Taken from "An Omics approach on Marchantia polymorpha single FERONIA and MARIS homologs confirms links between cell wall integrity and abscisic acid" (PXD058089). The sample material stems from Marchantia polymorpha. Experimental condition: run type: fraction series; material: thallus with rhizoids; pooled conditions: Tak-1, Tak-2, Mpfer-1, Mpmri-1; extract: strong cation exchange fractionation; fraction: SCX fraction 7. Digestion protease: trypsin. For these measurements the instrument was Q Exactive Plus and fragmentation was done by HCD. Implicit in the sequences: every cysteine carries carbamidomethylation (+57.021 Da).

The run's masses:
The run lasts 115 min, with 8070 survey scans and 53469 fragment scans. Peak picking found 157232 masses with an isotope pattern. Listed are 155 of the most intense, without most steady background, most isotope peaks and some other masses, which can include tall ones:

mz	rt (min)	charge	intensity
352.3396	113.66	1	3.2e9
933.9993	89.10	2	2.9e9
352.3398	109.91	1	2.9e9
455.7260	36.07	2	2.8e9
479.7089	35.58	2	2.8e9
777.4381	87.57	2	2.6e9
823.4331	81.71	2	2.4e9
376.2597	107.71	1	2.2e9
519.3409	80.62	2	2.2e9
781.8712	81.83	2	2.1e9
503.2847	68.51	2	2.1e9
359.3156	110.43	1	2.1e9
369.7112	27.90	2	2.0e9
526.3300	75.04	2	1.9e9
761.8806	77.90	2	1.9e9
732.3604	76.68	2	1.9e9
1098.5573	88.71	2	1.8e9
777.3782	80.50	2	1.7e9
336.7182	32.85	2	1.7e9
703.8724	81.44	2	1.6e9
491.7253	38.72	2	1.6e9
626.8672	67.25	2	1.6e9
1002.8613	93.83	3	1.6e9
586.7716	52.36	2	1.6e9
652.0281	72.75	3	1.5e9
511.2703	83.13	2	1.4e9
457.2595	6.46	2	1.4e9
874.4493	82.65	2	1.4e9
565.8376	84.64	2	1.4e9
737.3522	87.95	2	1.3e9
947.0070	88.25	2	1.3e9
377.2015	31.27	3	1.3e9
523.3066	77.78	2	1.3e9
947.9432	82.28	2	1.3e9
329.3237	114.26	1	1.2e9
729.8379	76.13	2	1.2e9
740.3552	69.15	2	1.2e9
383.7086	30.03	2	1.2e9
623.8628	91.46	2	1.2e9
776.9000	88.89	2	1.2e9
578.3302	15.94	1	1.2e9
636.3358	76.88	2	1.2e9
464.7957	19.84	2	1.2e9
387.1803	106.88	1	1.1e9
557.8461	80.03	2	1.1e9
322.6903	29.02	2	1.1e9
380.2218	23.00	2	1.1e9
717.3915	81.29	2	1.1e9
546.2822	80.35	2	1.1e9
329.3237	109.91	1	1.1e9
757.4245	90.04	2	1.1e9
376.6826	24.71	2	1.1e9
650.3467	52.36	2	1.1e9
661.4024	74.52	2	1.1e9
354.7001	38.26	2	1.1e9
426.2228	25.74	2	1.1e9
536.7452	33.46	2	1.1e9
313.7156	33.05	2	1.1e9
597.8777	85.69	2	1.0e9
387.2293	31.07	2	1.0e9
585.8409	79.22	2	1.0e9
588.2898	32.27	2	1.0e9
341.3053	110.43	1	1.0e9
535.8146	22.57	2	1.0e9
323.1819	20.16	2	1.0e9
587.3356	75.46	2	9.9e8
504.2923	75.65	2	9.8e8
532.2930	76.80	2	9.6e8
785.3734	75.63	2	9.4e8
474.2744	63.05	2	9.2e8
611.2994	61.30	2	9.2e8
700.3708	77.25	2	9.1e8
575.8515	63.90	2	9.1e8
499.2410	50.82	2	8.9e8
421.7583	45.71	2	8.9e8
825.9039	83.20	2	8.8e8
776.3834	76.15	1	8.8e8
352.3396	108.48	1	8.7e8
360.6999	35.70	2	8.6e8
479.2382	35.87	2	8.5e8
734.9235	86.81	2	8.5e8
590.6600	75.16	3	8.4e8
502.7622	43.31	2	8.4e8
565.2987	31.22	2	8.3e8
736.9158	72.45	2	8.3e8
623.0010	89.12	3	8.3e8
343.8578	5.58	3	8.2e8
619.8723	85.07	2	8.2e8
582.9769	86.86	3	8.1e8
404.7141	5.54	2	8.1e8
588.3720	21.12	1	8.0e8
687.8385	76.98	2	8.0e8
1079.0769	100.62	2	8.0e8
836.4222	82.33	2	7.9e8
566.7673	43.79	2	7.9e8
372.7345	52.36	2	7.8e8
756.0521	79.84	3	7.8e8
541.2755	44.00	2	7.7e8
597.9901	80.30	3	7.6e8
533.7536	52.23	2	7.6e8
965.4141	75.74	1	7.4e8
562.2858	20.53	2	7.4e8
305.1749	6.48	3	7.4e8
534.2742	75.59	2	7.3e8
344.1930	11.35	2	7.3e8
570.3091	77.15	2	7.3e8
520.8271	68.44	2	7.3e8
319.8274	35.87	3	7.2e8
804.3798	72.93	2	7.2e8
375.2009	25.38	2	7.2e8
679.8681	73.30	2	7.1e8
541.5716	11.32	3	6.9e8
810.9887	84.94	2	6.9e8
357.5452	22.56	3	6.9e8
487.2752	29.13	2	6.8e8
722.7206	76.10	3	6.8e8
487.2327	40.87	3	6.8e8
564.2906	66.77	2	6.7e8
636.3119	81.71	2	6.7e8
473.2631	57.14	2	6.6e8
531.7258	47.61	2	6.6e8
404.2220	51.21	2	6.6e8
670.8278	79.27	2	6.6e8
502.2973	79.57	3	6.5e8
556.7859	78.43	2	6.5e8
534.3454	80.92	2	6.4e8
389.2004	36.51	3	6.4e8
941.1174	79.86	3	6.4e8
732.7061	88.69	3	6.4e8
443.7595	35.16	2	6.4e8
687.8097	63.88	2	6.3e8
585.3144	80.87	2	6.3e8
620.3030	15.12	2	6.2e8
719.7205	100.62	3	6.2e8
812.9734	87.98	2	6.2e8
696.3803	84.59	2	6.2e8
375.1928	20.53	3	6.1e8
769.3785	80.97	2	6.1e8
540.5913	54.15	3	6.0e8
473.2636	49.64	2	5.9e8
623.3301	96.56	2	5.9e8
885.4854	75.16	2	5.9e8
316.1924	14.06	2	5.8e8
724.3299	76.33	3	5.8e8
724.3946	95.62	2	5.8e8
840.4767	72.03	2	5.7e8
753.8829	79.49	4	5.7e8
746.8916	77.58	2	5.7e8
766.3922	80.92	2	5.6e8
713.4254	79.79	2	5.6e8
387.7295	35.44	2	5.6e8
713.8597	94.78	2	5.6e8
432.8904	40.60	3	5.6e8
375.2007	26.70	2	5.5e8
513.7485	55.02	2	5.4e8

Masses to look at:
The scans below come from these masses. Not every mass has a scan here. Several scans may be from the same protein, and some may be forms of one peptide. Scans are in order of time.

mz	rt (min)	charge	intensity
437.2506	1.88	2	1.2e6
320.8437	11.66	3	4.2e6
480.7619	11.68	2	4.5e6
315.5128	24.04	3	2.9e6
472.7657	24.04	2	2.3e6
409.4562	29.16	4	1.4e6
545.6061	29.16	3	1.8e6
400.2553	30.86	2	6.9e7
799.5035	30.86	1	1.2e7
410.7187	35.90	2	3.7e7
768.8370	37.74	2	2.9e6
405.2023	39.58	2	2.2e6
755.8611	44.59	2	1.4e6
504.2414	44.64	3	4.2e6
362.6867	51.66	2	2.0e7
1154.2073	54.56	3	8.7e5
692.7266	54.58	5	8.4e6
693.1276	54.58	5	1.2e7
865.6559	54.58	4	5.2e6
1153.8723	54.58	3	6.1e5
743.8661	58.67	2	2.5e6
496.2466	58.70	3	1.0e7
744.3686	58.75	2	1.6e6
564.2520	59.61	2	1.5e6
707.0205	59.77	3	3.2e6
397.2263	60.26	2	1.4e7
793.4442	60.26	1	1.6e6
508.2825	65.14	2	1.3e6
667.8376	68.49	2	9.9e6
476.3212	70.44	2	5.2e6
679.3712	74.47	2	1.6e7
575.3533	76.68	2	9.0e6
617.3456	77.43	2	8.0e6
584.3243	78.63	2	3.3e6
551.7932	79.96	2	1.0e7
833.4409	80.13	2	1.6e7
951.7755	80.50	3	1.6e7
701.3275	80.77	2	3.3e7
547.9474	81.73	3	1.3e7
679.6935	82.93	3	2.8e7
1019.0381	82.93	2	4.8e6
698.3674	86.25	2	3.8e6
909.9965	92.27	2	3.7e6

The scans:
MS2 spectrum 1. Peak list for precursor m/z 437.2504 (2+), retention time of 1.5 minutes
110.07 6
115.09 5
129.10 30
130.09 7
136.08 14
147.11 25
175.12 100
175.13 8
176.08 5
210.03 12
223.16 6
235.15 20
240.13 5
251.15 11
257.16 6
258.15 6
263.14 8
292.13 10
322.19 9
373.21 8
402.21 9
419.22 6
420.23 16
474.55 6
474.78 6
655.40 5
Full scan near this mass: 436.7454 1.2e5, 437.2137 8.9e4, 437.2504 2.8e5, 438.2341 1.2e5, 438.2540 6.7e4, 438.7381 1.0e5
Assignments: -
Top hit: no reliable match

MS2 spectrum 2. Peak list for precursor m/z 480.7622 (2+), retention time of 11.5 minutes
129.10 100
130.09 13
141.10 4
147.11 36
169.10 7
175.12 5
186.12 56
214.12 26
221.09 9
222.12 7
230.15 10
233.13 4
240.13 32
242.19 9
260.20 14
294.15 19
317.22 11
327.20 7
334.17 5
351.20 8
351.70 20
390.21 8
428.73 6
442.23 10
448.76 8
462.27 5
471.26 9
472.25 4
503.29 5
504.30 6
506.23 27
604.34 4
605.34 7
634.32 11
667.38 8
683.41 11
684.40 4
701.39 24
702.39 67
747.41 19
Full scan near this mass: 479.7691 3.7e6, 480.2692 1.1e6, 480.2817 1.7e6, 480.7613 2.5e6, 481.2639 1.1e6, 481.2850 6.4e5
Assignments: 147.11 y1; 294.15 y2; 506.23 y4; 634.32 y5; 747.41 y6; 214.12 b2; 327.20 b3; 667.38 b6; 129.10 y1-H2O; 130.09 y1-NH3; 230.15 y2-CH4SO; 442.23 y4-CH4SO; 683.41 y6-CH4SO; 186.12 a2; 448.76 p-CH4SO^2; 472.25 p-NH3^2
Top hit: NVLKPDM[+15.9949]K
Match probability: 99%
Runners-up: none

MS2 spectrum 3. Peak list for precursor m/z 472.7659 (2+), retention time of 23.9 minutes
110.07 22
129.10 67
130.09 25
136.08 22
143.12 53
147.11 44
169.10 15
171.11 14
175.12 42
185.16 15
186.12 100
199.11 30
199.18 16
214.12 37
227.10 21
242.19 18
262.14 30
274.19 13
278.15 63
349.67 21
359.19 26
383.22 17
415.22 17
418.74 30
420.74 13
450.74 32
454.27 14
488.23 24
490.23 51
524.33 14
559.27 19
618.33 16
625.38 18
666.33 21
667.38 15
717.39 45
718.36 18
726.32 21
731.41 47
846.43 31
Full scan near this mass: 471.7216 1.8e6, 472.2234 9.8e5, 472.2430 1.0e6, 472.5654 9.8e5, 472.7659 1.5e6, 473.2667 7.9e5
Relative to scan 2, the neutral mass is about 15.99 Da lighter. Shared peaks include that scan's b2, b6 and y1. Moved by the same mass: scan 2's y2 to 278.15, y4 to 490.23, y5 to 618.33, y6 to 731.41.
Assignments: 147.11 y1; 278.15 y2; 490.23 y4; 618.33 y5; 731.41 y6; 214.12 b2; 667.38 b6; 129.10 y1-H2O; 130.09 y1-NH3; 186.12 a2; 454.27 LKPD internal
Top hit: NVLKPDMK
Match probability: 99%
Runners-up: none

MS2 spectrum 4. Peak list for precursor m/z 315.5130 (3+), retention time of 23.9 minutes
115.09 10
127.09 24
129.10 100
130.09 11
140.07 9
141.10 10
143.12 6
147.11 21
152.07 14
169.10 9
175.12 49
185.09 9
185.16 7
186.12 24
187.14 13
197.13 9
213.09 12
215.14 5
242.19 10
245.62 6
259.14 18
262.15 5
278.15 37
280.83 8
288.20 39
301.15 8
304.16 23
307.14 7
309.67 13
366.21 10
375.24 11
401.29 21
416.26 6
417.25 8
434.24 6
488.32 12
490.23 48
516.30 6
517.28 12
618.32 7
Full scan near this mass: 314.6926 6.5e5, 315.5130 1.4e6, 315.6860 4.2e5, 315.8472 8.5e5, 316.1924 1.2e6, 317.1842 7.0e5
Same neutral mass as scan 3, at another charge and at about the same time. Shared peaks include scan 3's y1, y2, y4 and y5.
Assignments: 147.11 y1; 278.15 y2; 490.23 y4; 245.62 y4^2; 618.32 y5; 309.67 y5^2; 366.21 y6^2; 129.10 y1-H2O; 130.09 y1-NH3; 301.15 y5-NH3^2; 186.12 a2
Top hit: NVLKPDMK
Match probability: 99%
Runners-up: none

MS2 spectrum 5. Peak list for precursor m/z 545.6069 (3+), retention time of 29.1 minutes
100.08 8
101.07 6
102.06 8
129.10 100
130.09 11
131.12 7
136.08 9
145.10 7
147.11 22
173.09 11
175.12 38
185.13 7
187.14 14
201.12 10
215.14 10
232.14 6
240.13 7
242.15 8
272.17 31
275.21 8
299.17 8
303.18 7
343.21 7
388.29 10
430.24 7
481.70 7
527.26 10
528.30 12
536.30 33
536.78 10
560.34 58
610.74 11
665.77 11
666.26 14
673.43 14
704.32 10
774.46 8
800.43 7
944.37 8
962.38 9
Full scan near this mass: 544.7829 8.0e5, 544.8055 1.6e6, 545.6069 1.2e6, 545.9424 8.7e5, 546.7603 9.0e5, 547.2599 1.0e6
Assignments: 147.11 y1; 275.21 y2; 388.29 y3; 560.34 y5; 673.43 y6; 704.32 y12^2; 962.38 b8; 481.70 b8^2; 129.10 y1-H2O; 130.09 y1-NH3; 944.37 b8-H2O; 102.06 E immonium
Top hit: VKCNEDDTIGDLKK
Match probability: 90%
Runners-up: none

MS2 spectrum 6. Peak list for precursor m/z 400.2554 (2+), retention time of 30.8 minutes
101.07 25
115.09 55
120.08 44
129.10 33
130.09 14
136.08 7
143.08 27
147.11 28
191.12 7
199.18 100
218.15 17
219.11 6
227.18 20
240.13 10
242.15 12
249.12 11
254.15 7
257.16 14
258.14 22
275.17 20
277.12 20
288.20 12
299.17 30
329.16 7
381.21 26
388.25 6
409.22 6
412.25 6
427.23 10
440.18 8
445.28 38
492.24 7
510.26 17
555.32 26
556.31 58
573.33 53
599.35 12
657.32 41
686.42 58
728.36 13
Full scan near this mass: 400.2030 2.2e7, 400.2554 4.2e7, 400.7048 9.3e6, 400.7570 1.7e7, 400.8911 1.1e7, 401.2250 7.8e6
Assignments: 147.11 y1; 275.17 y2; 388.25 y3; 445.28 y4; 573.33 y5; 686.42 y6; 227.18 b2; 412.25 b4; 129.10 y1-H2O; 130.09 y1-NH3; 257.16 y2-H2O; 258.14 y2-NH3; 556.31 y5-NH3; 199.18 a2; 242.15 LQ internal; 299.17 LQG internal; 427.23 QGIQ internal; 101.07 Q immonium
Top hit: ILQGIQK
Match probability: 99%
Runners-up: none

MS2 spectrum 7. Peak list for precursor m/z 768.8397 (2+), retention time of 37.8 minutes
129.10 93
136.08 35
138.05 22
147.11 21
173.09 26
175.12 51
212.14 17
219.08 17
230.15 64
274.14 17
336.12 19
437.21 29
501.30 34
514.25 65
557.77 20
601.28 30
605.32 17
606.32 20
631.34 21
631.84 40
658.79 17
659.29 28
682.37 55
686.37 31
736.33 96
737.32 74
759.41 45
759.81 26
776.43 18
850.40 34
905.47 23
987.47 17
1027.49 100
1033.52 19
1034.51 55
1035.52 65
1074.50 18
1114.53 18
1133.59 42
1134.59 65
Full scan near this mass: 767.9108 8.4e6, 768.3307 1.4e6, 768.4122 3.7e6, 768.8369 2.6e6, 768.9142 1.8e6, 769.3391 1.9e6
Assignments: 175.12 y1; 686.37 y5; 1027.49 y8; 514.25 y8^2; 1114.53 y9; 557.77 y9^2; 601.28 y10^2; 658.79 y11^2; 336.12 b3; 136.08 Y immonium; 659.29 y11^2 13C
Top hit: YGDSSPEDHQFVR
Match probability: 99%
Runners-up: none
Apparently also in the isolation window: TATKVEEAVAASSAAK (2+, m/z 767.41): 147.11 y1; 173.09 b2; 274.14 b3; 501.30 b5; 605.32 y7; 1033.52 y11

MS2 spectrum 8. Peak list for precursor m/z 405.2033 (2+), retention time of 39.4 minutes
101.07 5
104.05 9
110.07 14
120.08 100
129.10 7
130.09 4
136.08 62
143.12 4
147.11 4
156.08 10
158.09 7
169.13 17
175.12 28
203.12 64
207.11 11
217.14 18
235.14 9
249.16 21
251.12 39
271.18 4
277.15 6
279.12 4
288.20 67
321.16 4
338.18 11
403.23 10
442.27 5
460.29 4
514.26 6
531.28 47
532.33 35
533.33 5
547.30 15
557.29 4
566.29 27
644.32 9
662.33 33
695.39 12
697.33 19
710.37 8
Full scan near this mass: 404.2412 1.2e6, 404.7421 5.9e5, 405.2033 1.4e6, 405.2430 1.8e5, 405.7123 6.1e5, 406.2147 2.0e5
Assignments: -
Top hit: no peptide assigned

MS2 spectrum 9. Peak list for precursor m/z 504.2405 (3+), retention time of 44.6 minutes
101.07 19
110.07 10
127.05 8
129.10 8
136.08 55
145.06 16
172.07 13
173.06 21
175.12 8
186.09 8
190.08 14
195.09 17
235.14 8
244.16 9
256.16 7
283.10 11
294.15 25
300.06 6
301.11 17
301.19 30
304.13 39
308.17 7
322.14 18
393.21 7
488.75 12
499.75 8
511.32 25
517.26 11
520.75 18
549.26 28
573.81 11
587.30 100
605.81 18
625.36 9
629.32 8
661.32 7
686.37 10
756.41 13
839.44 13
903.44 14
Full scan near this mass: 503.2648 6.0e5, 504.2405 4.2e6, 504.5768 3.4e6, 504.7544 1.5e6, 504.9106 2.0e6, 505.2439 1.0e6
Assignments: 244.16 y2; 301.19 y3; 511.32 y5; 256.16 y5^2; 625.36 y6; 756.41 y7; 903.44 y8; 520.75 y9^2; 549.26 y10^2; 605.81 y11^2; 173.06 b2; 301.11 b3; 129.10 y1-H2O; 839.44 y8-CH4SO; 488.75 y9-CH4SO^2; 517.26 y10-CH4SO^2; 573.81 y11-CH4SO^2; 661.32 y12-NH3^2; 283.10 b3-H2O; 145.06 a2; 308.17 IGH internal; 101.07 Q immonium; 110.07 H immonium
Top hit: DGQIGHM[+15.9949]MNPIGPK
Match probability: 95%
Runners-up: DGQIGHMM[+15.9949]NPIGPK (confidence 5%)
The peaks do not settle the modification site.

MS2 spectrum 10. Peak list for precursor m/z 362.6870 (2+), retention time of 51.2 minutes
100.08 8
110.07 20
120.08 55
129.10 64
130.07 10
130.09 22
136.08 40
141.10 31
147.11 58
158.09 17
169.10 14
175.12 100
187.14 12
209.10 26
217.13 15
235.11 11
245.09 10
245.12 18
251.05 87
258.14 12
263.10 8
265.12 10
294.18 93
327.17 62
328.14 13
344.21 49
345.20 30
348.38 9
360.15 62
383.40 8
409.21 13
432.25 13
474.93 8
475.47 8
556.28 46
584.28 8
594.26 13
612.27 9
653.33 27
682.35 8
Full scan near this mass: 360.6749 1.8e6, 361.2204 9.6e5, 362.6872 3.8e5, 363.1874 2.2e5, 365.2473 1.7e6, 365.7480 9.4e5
Assignments: -
Top hit: unidentified

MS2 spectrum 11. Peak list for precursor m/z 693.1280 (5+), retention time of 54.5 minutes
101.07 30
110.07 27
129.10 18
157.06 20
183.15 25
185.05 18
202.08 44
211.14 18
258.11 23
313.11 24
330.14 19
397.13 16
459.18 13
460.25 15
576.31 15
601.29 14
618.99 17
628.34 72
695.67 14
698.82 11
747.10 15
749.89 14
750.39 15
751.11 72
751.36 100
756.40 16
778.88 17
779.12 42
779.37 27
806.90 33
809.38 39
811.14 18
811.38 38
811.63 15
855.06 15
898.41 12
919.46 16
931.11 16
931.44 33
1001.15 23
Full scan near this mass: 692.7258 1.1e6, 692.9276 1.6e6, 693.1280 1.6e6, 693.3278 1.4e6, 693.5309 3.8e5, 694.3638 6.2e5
Assignments: 460.25 y4; 628.34 y6; 756.40 y7; 919.46 y8; 749.89 y13^2; 806.90 y14^2; 618.99 y16^3; 695.67 y18^3; 809.38 y21^3; 855.06 y22^3; 931.11 y24^3; 1001.15 y26^3; 202.08 b2; 330.14 b3; 459.18 b4; 185.05 b2-NH3; 313.11 b3-NH3; 751.36 b7-NH3; 183.15 PI-CO internal; 211.14 PI internal; 258.11 QE internal; 576.31 PIVEH internal; 101.07 Q immonium; 110.07 H immonium; 931.44 y24^3 13C
Top hit: SNQEPIVEHPEDDDNKNTEIVHYQPAPSTR as its M+2 isotope
Match probability: 85%
Runners-up: none

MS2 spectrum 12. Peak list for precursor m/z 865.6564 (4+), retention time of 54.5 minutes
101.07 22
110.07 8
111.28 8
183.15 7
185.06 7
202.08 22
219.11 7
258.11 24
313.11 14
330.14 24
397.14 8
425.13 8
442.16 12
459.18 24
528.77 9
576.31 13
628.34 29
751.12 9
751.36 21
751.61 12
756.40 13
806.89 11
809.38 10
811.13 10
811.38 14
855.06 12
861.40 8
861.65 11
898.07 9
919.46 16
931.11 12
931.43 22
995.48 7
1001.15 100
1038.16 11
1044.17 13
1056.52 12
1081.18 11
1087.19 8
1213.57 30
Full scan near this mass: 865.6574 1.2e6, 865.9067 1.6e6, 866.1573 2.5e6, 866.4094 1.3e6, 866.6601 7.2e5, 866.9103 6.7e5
Assignments: 628.34 y6; 756.40 y7; 919.46 y8; 1056.52 y9; 528.77 y9^2; 1213.57 y21^2; 809.38 y21^3; 855.06 y22^3; 898.07 y23^3; 931.11 y24^3; 1001.15 y26^3; 1044.17 y27^3; 202.08 b2; 330.14 b3; 459.18 b4; 185.06 b2-NH3; 313.11 b3-NH3; 442.16 b4-NH3; 751.36 b7-NH3; 861.40 p-NH3^4; 258.11 QE internal; 576.31 PIVEH internal; 101.07 Q immonium; 110.07 H immonium; 861.65 p-NH3^4 13C; 931.43 y24^3 13C
Top hit: SNQEPIVEHPEDDDNKNTEIVHYQPAPSTR
Match probability: 90%
Runners-up: none

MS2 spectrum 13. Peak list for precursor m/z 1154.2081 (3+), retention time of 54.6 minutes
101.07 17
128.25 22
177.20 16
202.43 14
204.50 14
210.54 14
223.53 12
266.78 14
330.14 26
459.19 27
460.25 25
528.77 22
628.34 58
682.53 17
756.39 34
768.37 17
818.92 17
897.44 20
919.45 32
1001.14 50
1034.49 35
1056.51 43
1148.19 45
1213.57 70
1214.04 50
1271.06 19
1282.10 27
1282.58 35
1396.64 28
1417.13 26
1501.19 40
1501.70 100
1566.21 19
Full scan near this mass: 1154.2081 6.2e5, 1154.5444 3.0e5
Assignments: 460.25 y4; 628.34 y6; 756.39 y7; 919.45 y8; 1056.51 y9; 528.77 y9^2; 1214.04 y21^2; 1282.58 y22^2; 1396.64 y24^2; 1501.70 y26^2; 1566.21 y27^2; 330.14 b3; 459.19 b4; 897.44 b8; 1034.49 b9; 1417.13 b24^2; 1501.19 b26^2; 1148.19 p-H2O^3; 101.07 Q immonium
Top hit: SNQEPIVEHPEDDDN[+0.9840]KNTEIVHYQPAPSTR
Match probability: 45%
Runners-up: SNQEPIVEHPEDDDNKN[+0.9840]TEIVHYQPAPSTR (confidence 40%); SNQEPIVEHPEDDDNKNTEIVHYQPAPSTR as its M+1 isotope (confidence 5%)
A deamidated peptide is hard to tell from a heavier isotope of the unmodified one.

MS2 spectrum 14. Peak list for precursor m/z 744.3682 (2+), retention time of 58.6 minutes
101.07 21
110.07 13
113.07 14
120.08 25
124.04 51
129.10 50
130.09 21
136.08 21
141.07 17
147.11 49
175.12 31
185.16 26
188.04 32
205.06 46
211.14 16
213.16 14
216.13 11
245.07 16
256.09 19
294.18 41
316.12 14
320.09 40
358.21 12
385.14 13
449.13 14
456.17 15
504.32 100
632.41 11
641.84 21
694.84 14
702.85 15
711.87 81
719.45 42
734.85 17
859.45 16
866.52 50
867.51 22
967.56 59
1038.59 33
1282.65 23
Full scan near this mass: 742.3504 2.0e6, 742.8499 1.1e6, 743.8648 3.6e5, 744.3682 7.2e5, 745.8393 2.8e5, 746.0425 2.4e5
Assignments: 147.11 y1; 294.18 y2; 504.32 y4; 632.41 y5; 719.45 y6; 866.52 y7; 967.56 y8; 1038.59 y9; 1282.65 y11; 641.84 y11^2; 205.06 b2; 320.09 b3; 449.13 b4; 129.10 y1-H2O; 130.09 y1-NH3; 141.07 b2-CH4SO; 256.09 b3-CH4SO; 385.14 b4-CH4SO; 456.17 b5-CH4SO; 711.87 p-CH4SO^2; 734.85 p-H2O^2; 211.14 PL internal; 216.13 SK internal; 245.07 DE internal; 316.12 DEA internal; 358.21 PLF internal; 120.08 F immonium
Top hit: GM[+15.9949]DEATFSKPLFK as its M+1 isotope
Match probability: 99%
Runners-up: none

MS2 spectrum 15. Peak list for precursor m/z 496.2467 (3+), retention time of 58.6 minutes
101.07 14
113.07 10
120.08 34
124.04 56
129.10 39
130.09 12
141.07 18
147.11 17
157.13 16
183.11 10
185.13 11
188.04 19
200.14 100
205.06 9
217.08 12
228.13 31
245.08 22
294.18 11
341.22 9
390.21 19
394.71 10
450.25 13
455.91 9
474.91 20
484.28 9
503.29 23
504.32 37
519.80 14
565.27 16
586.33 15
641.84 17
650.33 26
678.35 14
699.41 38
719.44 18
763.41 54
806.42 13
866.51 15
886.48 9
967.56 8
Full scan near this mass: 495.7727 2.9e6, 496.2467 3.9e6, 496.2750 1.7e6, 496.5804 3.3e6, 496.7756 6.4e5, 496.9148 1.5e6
Assignments: 147.11 y1; 294.18 y2; 504.32 y4; 719.44 y6; 866.51 y7; 967.56 y8; 484.28 y8^2; 519.80 y9^2; 641.84 y11^2; 205.06 b2; 129.10 y1-H2O; 130.09 y1-NH3; 141.07 b2-CH4SO; 474.91 p-CH4SO^3; 120.08 F immonium
Top hit: GM[+15.9949]DEATFSKPLFK
Match probability: 99%
Runners-up: none

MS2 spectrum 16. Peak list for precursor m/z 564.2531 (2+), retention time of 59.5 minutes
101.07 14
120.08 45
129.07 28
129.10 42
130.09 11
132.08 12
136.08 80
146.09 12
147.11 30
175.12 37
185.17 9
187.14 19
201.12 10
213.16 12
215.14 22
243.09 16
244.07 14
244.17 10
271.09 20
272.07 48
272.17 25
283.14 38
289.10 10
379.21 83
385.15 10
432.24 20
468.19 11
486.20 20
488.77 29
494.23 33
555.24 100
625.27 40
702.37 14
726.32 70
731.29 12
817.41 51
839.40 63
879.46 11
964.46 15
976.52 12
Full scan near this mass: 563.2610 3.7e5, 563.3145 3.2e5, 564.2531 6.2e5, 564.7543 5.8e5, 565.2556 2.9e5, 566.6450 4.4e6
Assignments: 175.12 y1; 379.21 y3; 494.23 y4; 625.27 y5; 726.32 y6; 839.40 y7; 289.10 b2; 271.09 b2-H2O; 272.07 b2-NH3; 385.15 b3-NH3; 486.20 b4-NH3; 731.29 b6-H2O; 101.07 a1; 555.24 p-H2O^2; 187.14 LT-CO internal; 215.14 LT internal; 120.08 F immonium
Top hit: QCLTMDGFR
Match probability: 99%
Runners-up: none

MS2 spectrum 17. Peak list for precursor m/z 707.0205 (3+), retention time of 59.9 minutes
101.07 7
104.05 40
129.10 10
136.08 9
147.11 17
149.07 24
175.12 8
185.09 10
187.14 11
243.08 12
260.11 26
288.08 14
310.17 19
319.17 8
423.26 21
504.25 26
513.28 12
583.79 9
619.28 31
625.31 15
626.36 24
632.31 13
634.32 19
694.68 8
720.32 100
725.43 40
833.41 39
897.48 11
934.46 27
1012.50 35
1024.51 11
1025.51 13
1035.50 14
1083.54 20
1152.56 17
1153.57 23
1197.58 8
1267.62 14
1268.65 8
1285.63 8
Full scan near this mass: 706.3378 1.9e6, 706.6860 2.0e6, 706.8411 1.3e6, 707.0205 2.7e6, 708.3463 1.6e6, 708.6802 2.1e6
Assignments: 175.12 y1; 319.17 y3; 504.25 y5; 619.28 y6; 720.32 y7; 833.41 y8; 934.46 y9; 1035.50 y10; 513.28 b4; 626.36 b5; 725.43 b6; 897.48 b8; 1012.50 b9; 1083.54 b10; 1285.63 b12; 583.79 b11-H2O^2; 1267.62 b12-H2O; 634.32 b12-H2O^2; 288.08 GDD internal; 101.07 Q immonium
Top hit: RVQELVGDDATTITDNASGR as its M+1 isotope
Match probability: 99%
Runners-up: none

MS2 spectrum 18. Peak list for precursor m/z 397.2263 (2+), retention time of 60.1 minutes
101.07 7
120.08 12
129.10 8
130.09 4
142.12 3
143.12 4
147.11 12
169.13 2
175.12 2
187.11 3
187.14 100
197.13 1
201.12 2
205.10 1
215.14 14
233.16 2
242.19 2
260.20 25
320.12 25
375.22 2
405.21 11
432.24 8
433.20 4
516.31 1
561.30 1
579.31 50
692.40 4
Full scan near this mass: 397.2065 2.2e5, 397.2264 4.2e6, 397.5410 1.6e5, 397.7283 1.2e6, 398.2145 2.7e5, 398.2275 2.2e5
Assignments: 147.11 y1; 260.20 y2; 375.22 y3; 432.24 y4; 579.31 y5; 692.40 y6; 215.14 b2; 129.10 y1-H2O; 130.09 y1-NH3; 242.19 y2-H2O; 561.30 y5-H2O; 197.13 b2-H2O; 187.14 a2; 205.10 FG internal; 320.12 FGD internal; 433.20 LFGD internal; 120.08 F immonium
Top hit: TLFGDIK
Match probability: 99%
Runners-up: none

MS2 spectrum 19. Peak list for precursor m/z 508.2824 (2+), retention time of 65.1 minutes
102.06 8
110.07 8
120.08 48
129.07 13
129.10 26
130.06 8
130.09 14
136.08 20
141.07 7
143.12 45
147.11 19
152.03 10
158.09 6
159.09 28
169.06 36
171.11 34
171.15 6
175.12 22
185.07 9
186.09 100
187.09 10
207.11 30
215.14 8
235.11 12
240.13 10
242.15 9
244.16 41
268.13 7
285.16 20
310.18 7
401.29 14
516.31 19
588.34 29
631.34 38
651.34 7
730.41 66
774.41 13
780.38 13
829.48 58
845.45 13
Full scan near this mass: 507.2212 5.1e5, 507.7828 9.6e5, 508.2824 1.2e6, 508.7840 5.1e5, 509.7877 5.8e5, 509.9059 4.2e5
Assignments: 175.12 y1; 401.29 y3; 516.31 y4; 631.34 y5; 730.41 y6; 829.48 y7; 186.09 b2; 285.16 b3; 169.06 b2-NH3; 268.13 b3-NH3; 158.09 a2
Top hit: GQVVDDLLR as its M+1 isotope
Match probability: 90%
Runners-up: none

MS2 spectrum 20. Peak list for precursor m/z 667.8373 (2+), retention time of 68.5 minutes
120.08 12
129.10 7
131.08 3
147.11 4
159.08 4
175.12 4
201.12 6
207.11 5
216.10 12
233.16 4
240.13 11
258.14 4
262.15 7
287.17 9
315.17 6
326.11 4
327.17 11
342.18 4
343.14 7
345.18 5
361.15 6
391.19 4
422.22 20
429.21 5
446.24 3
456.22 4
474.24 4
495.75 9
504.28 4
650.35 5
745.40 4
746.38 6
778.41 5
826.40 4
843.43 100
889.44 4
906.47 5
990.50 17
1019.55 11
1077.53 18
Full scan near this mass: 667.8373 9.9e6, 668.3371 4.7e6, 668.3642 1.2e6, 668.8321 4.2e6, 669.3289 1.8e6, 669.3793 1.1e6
Assignments: 175.12 y1; 262.15 y2; 391.19 y3; 504.28 y4; 746.38 y6; 843.43 y7; 422.22 y7^2; 990.50 y8; 495.75 y8^2; 1077.53 y9; 258.14 b3; 345.18 b4; 826.40 y7-NH3; 240.13 b3-H2O; 327.17 b4-H2O; 474.24 b5-H2O; 201.12 SL internal; 120.08 F immonium
Top hit: GSLSFPNQLESR
Match probability: 99%
Runners-up: none
Apparently also in the isolation window: SAGVLQQGFEAVK (2+, m/z 667.36): 147.11 y1; 159.08 b2; 216.10 b3; 315.17 b4; 650.35 y6; 778.41 y7; 906.47 y8; 1019.55 y9

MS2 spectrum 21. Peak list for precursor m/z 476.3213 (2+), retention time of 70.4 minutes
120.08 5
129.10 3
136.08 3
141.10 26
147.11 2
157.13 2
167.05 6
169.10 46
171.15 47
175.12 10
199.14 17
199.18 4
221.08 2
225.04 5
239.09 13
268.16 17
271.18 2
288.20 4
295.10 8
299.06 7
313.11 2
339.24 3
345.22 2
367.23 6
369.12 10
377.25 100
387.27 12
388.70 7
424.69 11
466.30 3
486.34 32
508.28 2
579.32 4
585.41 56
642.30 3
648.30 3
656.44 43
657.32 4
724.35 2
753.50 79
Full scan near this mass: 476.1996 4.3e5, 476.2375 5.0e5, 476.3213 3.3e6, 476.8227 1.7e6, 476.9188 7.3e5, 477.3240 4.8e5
Assignments: 175.12 y1; 288.20 y2; 387.27 y3; 486.34 y4; 585.41 y5; 656.44 y6; 753.50 y7; 377.25 y7^2; 199.14 b2; 367.23 b4; 466.30 b5; 271.18 y2-NH3; 171.15 a2; 339.24 a4; 141.10 PA-CO internal; 169.10 PA internal; 268.16 VPA internal
Top hit: VVPAVVVLR
Match probability: 99%
Runners-up: none

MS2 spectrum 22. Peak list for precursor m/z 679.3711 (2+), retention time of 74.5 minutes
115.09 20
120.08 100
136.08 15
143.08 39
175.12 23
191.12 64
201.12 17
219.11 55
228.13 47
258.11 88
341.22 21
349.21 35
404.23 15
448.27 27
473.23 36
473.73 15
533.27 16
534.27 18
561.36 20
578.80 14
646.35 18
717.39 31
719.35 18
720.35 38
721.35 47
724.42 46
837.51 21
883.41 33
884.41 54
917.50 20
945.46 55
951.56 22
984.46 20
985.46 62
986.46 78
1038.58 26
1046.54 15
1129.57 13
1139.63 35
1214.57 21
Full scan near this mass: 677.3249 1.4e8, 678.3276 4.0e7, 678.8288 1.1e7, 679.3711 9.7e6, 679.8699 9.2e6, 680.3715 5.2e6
Assignments: 349.21 y3; 448.27 y4; 561.36 y5; 724.42 y6; 837.51 y7; 951.56 y8; 1038.58 y9; 1139.63 y10; 219.11 b2; 191.12 a2; 120.08 F immonium; 136.08 Y immonium
Top hit: FATSNLYIVTTK
Match probability: 99%
Runners-up: none

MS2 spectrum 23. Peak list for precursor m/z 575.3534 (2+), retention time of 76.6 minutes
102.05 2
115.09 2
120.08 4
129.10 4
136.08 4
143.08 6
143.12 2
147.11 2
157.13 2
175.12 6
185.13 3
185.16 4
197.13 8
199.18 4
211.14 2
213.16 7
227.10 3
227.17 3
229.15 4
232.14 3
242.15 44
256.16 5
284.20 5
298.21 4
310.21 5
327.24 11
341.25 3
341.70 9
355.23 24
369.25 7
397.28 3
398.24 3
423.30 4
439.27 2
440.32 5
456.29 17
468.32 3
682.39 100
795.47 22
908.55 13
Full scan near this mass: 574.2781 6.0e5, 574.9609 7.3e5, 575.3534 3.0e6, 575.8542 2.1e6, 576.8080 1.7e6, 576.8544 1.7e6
Assignments: 175.12 y1; 456.29 y4; 682.39 y6; 341.70 y6^2; 795.47 y7; 398.24 y7^2; 908.55 y8; 143.08 b2; 242.15 b3; 355.23 b4; 468.32 b5; 439.27 y4-NH3; 115.09 a2; 327.24 a4; 440.32 a5; 157.13 AL-CO internal; 185.13 AL internal; 185.16 VL-CO internal; 199.18 LL-CO internal; 211.14 LP internal; 213.16 VL internal; 227.10 PE internal; 227.17 LL internal; 284.20 AVL internal; 397.28 AVLL internal; 423.30 VLLP internal; 102.05 E immonium
Top hit: AAVLLPEPALR
Match probability: 99%
Runners-up: none

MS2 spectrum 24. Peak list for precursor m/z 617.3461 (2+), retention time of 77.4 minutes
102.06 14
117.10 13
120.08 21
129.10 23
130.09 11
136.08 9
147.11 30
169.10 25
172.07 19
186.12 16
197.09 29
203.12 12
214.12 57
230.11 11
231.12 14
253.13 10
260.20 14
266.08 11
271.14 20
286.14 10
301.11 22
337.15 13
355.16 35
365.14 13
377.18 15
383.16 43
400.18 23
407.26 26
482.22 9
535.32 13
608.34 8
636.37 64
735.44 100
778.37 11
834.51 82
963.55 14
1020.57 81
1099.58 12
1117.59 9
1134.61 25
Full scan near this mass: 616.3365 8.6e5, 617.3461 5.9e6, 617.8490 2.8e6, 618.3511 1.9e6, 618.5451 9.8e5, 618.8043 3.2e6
Assignments: 147.11 y1; 260.20 y2; 407.26 y3; 535.32 y4; 636.37 y5; 735.44 y6; 834.51 y7; 963.55 y8; 1020.57 y9; 1134.61 y10; 214.12 b2; 271.14 b3; 400.18 b4; 129.10 y1-H2O; 130.09 y1-NH3; 1117.59 y10-NH3; 197.09 b2-NH3; 253.13 b3-H2O; 383.16 b4-NH3; 482.22 b5-NH3; 186.12 a2; 608.34 p-H2O^2; 172.07 NG internal; 230.11 TQ internal; 286.14 GEV internal; 301.11 NGE internal; 377.18 TQF internal; 102.06 E immonium; 120.08 F immonium
Top hit: VNGEVVTQFLK
Match probability: 99%
Runners-up: none

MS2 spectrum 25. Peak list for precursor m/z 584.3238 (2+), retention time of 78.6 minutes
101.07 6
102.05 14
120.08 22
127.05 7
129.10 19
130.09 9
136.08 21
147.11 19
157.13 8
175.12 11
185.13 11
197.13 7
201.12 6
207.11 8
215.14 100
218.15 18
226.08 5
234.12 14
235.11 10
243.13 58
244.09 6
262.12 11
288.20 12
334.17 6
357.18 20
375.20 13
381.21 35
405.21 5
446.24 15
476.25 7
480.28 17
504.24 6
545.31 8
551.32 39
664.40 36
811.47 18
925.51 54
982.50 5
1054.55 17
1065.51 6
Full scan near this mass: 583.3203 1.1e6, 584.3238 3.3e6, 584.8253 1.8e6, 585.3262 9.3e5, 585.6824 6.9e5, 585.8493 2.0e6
Assignments: 147.11 y1; 218.15 y2; 381.21 y3; 480.28 y4; 551.32 y5; 664.40 y6; 811.47 y7; 925.51 y8; 1054.55 y9; 243.13 b2; 357.18 b3; 504.24 b4; 129.10 y1-H2O; 130.09 y1-NH3; 201.12 y2-NH3; 215.14 a2; 476.25 a4; 157.13 IA-CO internal; 185.13 IA internal; 207.11 YA-CO internal; 226.08 EN-H2O internal; 234.12 NF-CO internal; 235.11 YA internal; 244.09 EN internal; 262.12 NF internal; 334.17 AVY internal; 375.20 NFI internal; 405.21 AVYA internal; 446.24 NFIA internal; 102.05 E immonium; 120.08 F immonium; 136.08 Y immonium
Top hit: LENFIAVYAK
Match probability: 99%
Runners-up: none

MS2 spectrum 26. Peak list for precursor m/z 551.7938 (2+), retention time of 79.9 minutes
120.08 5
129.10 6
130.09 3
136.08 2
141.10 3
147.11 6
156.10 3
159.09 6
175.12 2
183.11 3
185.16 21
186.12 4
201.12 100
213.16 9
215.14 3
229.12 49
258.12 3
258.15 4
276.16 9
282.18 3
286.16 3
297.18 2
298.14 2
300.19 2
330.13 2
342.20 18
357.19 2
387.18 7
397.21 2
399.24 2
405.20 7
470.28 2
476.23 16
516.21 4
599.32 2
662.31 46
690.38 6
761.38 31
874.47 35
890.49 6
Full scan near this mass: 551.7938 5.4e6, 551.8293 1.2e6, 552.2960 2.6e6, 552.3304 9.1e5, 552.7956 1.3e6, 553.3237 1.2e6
Assignments: 147.11 y1; 276.16 y2; 405.20 y3; 476.23 y4; 662.31 y5; 761.38 y6; 874.47 y7; 229.12 b2; 342.20 b3; 129.10 y1-H2O; 130.09 y1-NH3; 258.15 y2-H2O; 387.18 y3-H2O; 201.12 a2; 185.16 LV-CO internal; 213.16 LV internal; 258.12 WA internal; 286.16 VW internal; 330.13 AEE internal; 357.19 VWA internal; 399.24 LVW internal; 470.28 LVWA internal; 516.21 WAEE internal; 159.09 W immonium
Top hit: DILVWAEEK
Match probability: 99%
Runners-up: none

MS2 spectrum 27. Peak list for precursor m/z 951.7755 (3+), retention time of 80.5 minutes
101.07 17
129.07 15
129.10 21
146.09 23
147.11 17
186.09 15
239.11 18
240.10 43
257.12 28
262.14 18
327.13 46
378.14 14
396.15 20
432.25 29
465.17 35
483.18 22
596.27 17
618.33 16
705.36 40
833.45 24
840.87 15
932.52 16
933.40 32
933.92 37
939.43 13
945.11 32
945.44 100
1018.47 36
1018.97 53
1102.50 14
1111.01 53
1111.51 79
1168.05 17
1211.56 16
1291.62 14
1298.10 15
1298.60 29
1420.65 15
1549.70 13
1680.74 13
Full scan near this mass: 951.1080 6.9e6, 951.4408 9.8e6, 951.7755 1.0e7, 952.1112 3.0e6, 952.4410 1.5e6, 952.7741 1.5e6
Assignments: 147.11 y1; 262.14 y2; 432.25 y4; 618.33 y5; 705.36 y6; 833.45 y7; 932.52 y8; 1291.62 y11; 1420.65 y12; 1549.70 y13; 1680.74 y14; 840.87 y14^2; 1018.47 y18^2; 1111.01 y20^2; 1298.10 y24^2; 257.12 b2; 129.10 y1-H2O; 1102.50 y20-NH3^2; 239.11 b2-H2O; 240.10 b2-NH3; 327.13 b3-NH3; 101.07 a1; 945.11 p-H2O^3; 945.44 p-NH3^3; 186.09 GQ internal; 1018.97 y18^2 13C; 1111.51 y20^2 13C; 1298.60 y24^2 13C
Top hit: QQSSSIGQGLGQMEEDEDVKSWGLDK as its M+2 isotope
Match probability: 95%
Runners-up: none

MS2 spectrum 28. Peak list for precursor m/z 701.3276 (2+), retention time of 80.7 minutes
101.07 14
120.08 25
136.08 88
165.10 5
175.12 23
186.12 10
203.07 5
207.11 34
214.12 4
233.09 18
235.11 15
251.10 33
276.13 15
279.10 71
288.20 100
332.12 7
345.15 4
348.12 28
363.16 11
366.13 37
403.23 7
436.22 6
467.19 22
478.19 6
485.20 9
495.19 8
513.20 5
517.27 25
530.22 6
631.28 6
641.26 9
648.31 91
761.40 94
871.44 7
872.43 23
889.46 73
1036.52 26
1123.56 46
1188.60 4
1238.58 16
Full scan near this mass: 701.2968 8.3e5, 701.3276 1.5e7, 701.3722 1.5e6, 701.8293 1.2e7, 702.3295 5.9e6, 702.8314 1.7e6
Assignments: 175.12 y1; 288.20 y2; 403.23 y3; 517.27 y4; 648.31 y5; 761.40 y6; 889.46 y7; 1036.52 y8; 1123.56 y9; 1238.58 y10; 279.10 b2; 366.13 b3; 513.20 b4; 641.26 b5; 631.28 y5-NH3; 871.44 y7-H2O; 872.43 y7-NH3; 436.22 y7-H2O^2; 348.12 b3-H2O; 495.19 b4-H2O; 251.10 a2; 485.20 a4; 203.07 DS internal; 207.11 SF-CO internal; 235.11 SF internal; 276.13 FQ internal; 345.15 SFQ-H2O internal; 363.16 SFQ internal; 478.19 DSFQ internal; 101.07 Q immonium; 120.08 F immonium; 136.08 Y immonium
Top hit: YDSFQIMNDIR
Match probability: 99%
Runners-up: none

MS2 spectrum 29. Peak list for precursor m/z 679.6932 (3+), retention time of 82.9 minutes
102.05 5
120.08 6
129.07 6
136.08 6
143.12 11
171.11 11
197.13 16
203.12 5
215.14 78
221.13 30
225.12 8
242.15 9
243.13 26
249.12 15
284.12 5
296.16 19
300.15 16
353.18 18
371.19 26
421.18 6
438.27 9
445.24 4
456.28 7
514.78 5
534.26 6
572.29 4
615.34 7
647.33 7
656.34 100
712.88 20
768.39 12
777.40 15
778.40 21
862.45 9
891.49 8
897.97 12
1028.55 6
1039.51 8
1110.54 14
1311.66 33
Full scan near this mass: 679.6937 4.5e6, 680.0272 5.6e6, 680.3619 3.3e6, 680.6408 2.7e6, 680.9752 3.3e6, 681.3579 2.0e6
Assignments: 445.24 y5; 615.34 y7; 778.40 y8; 891.49 y9; 1028.55 y10; 514.78 y10^2; 572.29 y11^2; 1311.66 y13; 656.34 y13^2; 712.88 y14^2; 777.40 y15^2; 862.45 y17^2; 897.97 y18^2; 243.13 b2; 371.19 b4; 647.33 y13-H2O^2; 768.39 y15-H2O^2; 225.12 b2-H2O; 296.16 b3-H2O; 353.18 b4-H2O; 102.05 a1; 215.14 a2; 129.07 AG internal; 143.12 GI-CO internal; 171.11 GI internal; 242.15 IAG internal; 284.12 PAD internal; 300.15 GIE internal; 421.18 PADH internal; 534.26 PADHI internal; 136.08 Y immonium
Top hit: EIAGIEIPADHIYGLGSGPK
Match probability: 99%
Runners-up: none

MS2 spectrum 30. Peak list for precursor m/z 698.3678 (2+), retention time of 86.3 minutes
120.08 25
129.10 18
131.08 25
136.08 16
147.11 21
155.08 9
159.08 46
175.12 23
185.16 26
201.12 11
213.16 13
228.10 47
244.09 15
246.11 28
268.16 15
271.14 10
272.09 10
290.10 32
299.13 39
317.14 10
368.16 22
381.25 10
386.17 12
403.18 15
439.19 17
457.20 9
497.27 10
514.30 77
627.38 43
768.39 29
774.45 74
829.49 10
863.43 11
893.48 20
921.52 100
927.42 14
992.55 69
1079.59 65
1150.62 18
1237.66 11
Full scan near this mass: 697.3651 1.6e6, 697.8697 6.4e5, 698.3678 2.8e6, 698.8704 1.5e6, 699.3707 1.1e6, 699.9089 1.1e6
Assignments: 175.12 y1; 514.30 y4; 627.38 y5; 774.45 y6; 921.52 y7; 992.55 y8; 1079.59 y9; 1150.62 y10; 1237.66 y11; 159.08 b2; 246.11 b3; 317.14 b4; 497.27 y4-NH3; 228.10 b3-H2O; 299.13 b4-H2O; 386.17 b5-H2O; 457.20 b6-H2O; 131.08 a2; 120.08 F immonium
Top hit: SASASAFFLPLER
Match probability: 99%
Runners-up: none

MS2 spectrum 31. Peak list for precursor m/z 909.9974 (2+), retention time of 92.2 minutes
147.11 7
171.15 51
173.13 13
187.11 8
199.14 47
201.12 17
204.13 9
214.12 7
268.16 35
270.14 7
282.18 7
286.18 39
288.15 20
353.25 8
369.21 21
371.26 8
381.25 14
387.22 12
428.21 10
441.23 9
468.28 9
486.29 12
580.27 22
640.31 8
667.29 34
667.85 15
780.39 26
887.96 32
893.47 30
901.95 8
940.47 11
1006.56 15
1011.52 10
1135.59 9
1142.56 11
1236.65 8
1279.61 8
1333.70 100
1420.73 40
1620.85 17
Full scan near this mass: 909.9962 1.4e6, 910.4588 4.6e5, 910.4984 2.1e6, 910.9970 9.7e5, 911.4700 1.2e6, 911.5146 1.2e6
Assignments: 147.11 y1; 204.13 y2; 580.27 y6; 780.39 y8; 893.47 y9; 1006.56 y10; 1135.59 y11; 1236.65 y12; 1333.70 y13; 1420.73 y14; 1620.85 y16; 199.14 b2; 286.18 b3; 486.29 b5; 187.11 y2-NH3; 268.16 b3-H2O; 381.25 b4-H2O; 468.28 b5-H2O; 171.15 a2; 173.13 SL-CO internal; 201.12 SL internal; 270.14 SLS-H2O internal; 288.15 SLS internal; 387.22 VSLS internal
Top hit: VVSLSPTEILLSGGFDGK
Match probability: 99%
Runners-up: none

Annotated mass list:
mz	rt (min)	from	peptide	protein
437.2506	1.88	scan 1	no label	-
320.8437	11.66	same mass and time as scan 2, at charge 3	NVLKPDM[+15.9949]K	NAD-dependent epimerase/dehydratase domain-containing protein (A0A176WLD9)
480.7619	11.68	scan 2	NVLKPDM[+15.9949]K	NAD-dependent epimerase/dehydratase domain-containing protein (A0A176WLD9)
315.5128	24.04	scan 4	NVLKPDMK	NAD-dependent epimerase/dehydratase domain-containing protein (A0A176WLD9)
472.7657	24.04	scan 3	NVLKPDMK	NAD-dependent epimerase/dehydratase domain-containing protein (A0A176WLD9)
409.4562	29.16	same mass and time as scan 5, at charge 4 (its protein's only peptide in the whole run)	VKCNEDDTIGDLKK	Ubiquitin-like domain-containing protein (A0A176W1C7) (rests on one peptide)
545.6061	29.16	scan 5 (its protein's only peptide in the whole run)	VKCNEDDTIGDLKK	Ubiquitin-like domain-containing protein (A0A176W1C7) (rests on one peptide)
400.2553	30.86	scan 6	ILQGIQK	NAD-dependent epimerase/dehydratase domain-containing protein (A0A176WLD9)
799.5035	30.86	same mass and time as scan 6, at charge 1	ILQGIQK	NAD-dependent epimerase/dehydratase domain-containing protein (A0A176WLD9)
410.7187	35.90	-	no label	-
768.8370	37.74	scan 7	YGDSSPEDHQFVR	Pro-apoptotic serine protease NMA111 (A0AAF6BYU9)
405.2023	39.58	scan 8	no label	-
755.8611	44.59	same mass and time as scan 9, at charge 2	DGQIGHM[+15.9949]MNPIGPK (site uncertain)	ABM domain-containing protein (A0A176W995)
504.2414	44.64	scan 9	DGQIGHM[+15.9949]MNPIGPK (site uncertain)	ABM domain-containing protein (A0A176W995)
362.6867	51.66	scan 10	no label	-
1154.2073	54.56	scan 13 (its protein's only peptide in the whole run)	SNQEPIVEHPEDDDN[+0.9840]KNTEIVHYQPAPSTR (uncertain)	Uncharacterized protein (A0A176WI91) (rests on one peptide)
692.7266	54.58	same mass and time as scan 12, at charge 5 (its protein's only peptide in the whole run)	SNQEPIVEHPEDDDNKNTEIVHYQPAPSTR	Uncharacterized protein (A0A176WI91) (rests on one peptide)
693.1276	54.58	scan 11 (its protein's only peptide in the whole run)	SNQEPIVEHPEDDDNKNTEIVHYQPAPSTR as its M+2 isotope	Uncharacterized protein (A0A176WI91) (rests on one peptide)
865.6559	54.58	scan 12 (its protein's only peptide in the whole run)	SNQEPIVEHPEDDDNKNTEIVHYQPAPSTR	Uncharacterized protein (A0A176WI91) (rests on one peptide)
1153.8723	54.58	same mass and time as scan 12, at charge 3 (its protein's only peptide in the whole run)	SNQEPIVEHPEDDDNKNTEIVHYQPAPSTR	Uncharacterized protein (A0A176WI91) (rests on one peptide)
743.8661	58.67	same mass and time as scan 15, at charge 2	GM[+15.9949]DEATFSKPLFK	NAD-dependent epimerase/dehydratase domain-containing protein (A0A176WLD9)
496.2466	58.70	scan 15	GM[+15.9949]DEATFSKPLFK	NAD-dependent epimerase/dehydratase domain-containing protein (A0A176WLD9)
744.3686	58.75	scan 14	GM[+15.9949]DEATFSKPLFK as its M+1 isotope	NAD-dependent epimerase/dehydratase domain-containing protein (A0A176WLD9)
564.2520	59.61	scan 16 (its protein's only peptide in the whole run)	QCLTMDGFR	Histone deacetylase domain-containing protein (A0A176WGE3) (rests on one peptide)
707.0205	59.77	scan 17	RVQELVGDDATTITDNASGR as its M+1 isotope	Pro-apoptotic serine protease NMA111 (A0AAF6BYU9)
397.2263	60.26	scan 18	TLFGDIK	ABM domain-containing protein (A0A176W995)
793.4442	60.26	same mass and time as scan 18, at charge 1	TLFGDIK	ABM domain-containing protein (A0A176W995)
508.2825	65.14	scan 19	GQVVDDLLR as its M+1 isotope	-
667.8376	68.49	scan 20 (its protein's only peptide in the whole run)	GSLSFPNQLESR	Peptidase A1 domain-containing protein (A0A176W4R2) (rests on one peptide)
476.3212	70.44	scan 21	VVPAVVVLR	Pro-apoptotic serine protease NMA111 (A0AAF6BYU9)
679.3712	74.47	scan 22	FATSNLYIVTTK	Uncharacterized protein (A0A176W0F3)
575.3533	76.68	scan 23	AAVLLPEPALR	Pro-apoptotic serine protease NMA111 (A0AAF6BYU9)
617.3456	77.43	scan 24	VNGEVVTQFLK	Pro-apoptotic serine protease NMA111 (A0AAF6BYU9)
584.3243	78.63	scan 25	LENFIAVYAK	Pro-apoptotic serine protease NMA111 (A0AAF6BYU9)
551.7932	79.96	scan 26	DILVWAEEK	ABM domain-containing protein (A0A176W995)
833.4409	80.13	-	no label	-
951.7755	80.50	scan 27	QQSSSIGQGLGQMEEDEDVKSWGLDK as its M+2 isotope	ABM domain-containing protein (A0A176W995)
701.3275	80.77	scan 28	YDSFQIMNDIR	ABM domain-containing protein (A0A176W995)
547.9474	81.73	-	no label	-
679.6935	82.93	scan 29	EIAGIEIPADHIYGLGSGPK	Uncharacterized protein (A0A176W0F3)
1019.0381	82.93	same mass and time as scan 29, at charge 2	EIAGIEIPADHIYGLGSGPK	Uncharacterized protein (A0A176W0F3)
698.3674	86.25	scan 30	SASASAFFLPLER	Pro-apoptotic serine protease NMA111 (A0AAF6BYU9)
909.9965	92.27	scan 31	VVSLSPTEILLSGGFDGK	Guanylate kinase 1 (A0A176VRJ8)

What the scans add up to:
- Scans 2, 3, 4, 6, 14 and 15: 3 peptides of NAD-dependent epimerase/dehydratase domain-containing protein (AXG93_3105s1010, A0A176WLD9). These scans cover residues 227-233 and 294-314 of its 347 residues.
- Scans 7, 17, 21, 23, 24, 25 and 30: 7 peptides of Pro-apoptotic serine protease NMA111 (Mp_7g12640, A0AAF6BYU9). These scans cover residues 44-52, 221-233, 323-333, 431-440, 582-601, 736-746 and 840-852 of its 1172 residues.
- Scans 9, 18, 26, 27 and 28: 5 peptides of ABM domain-containing protein (AXG93_4003s1210, A0A176W995). These scans cover residues 118-126, 155-165, 194-207, 223-248 and 266-272 of its 276 residues.
- Scans 22 and 29: 2 peptides of Uncharacterized protein (AXG93_1712s1610, A0A176W0F3). These scans cover residues 151-162 and 173-192 of its 269 residues.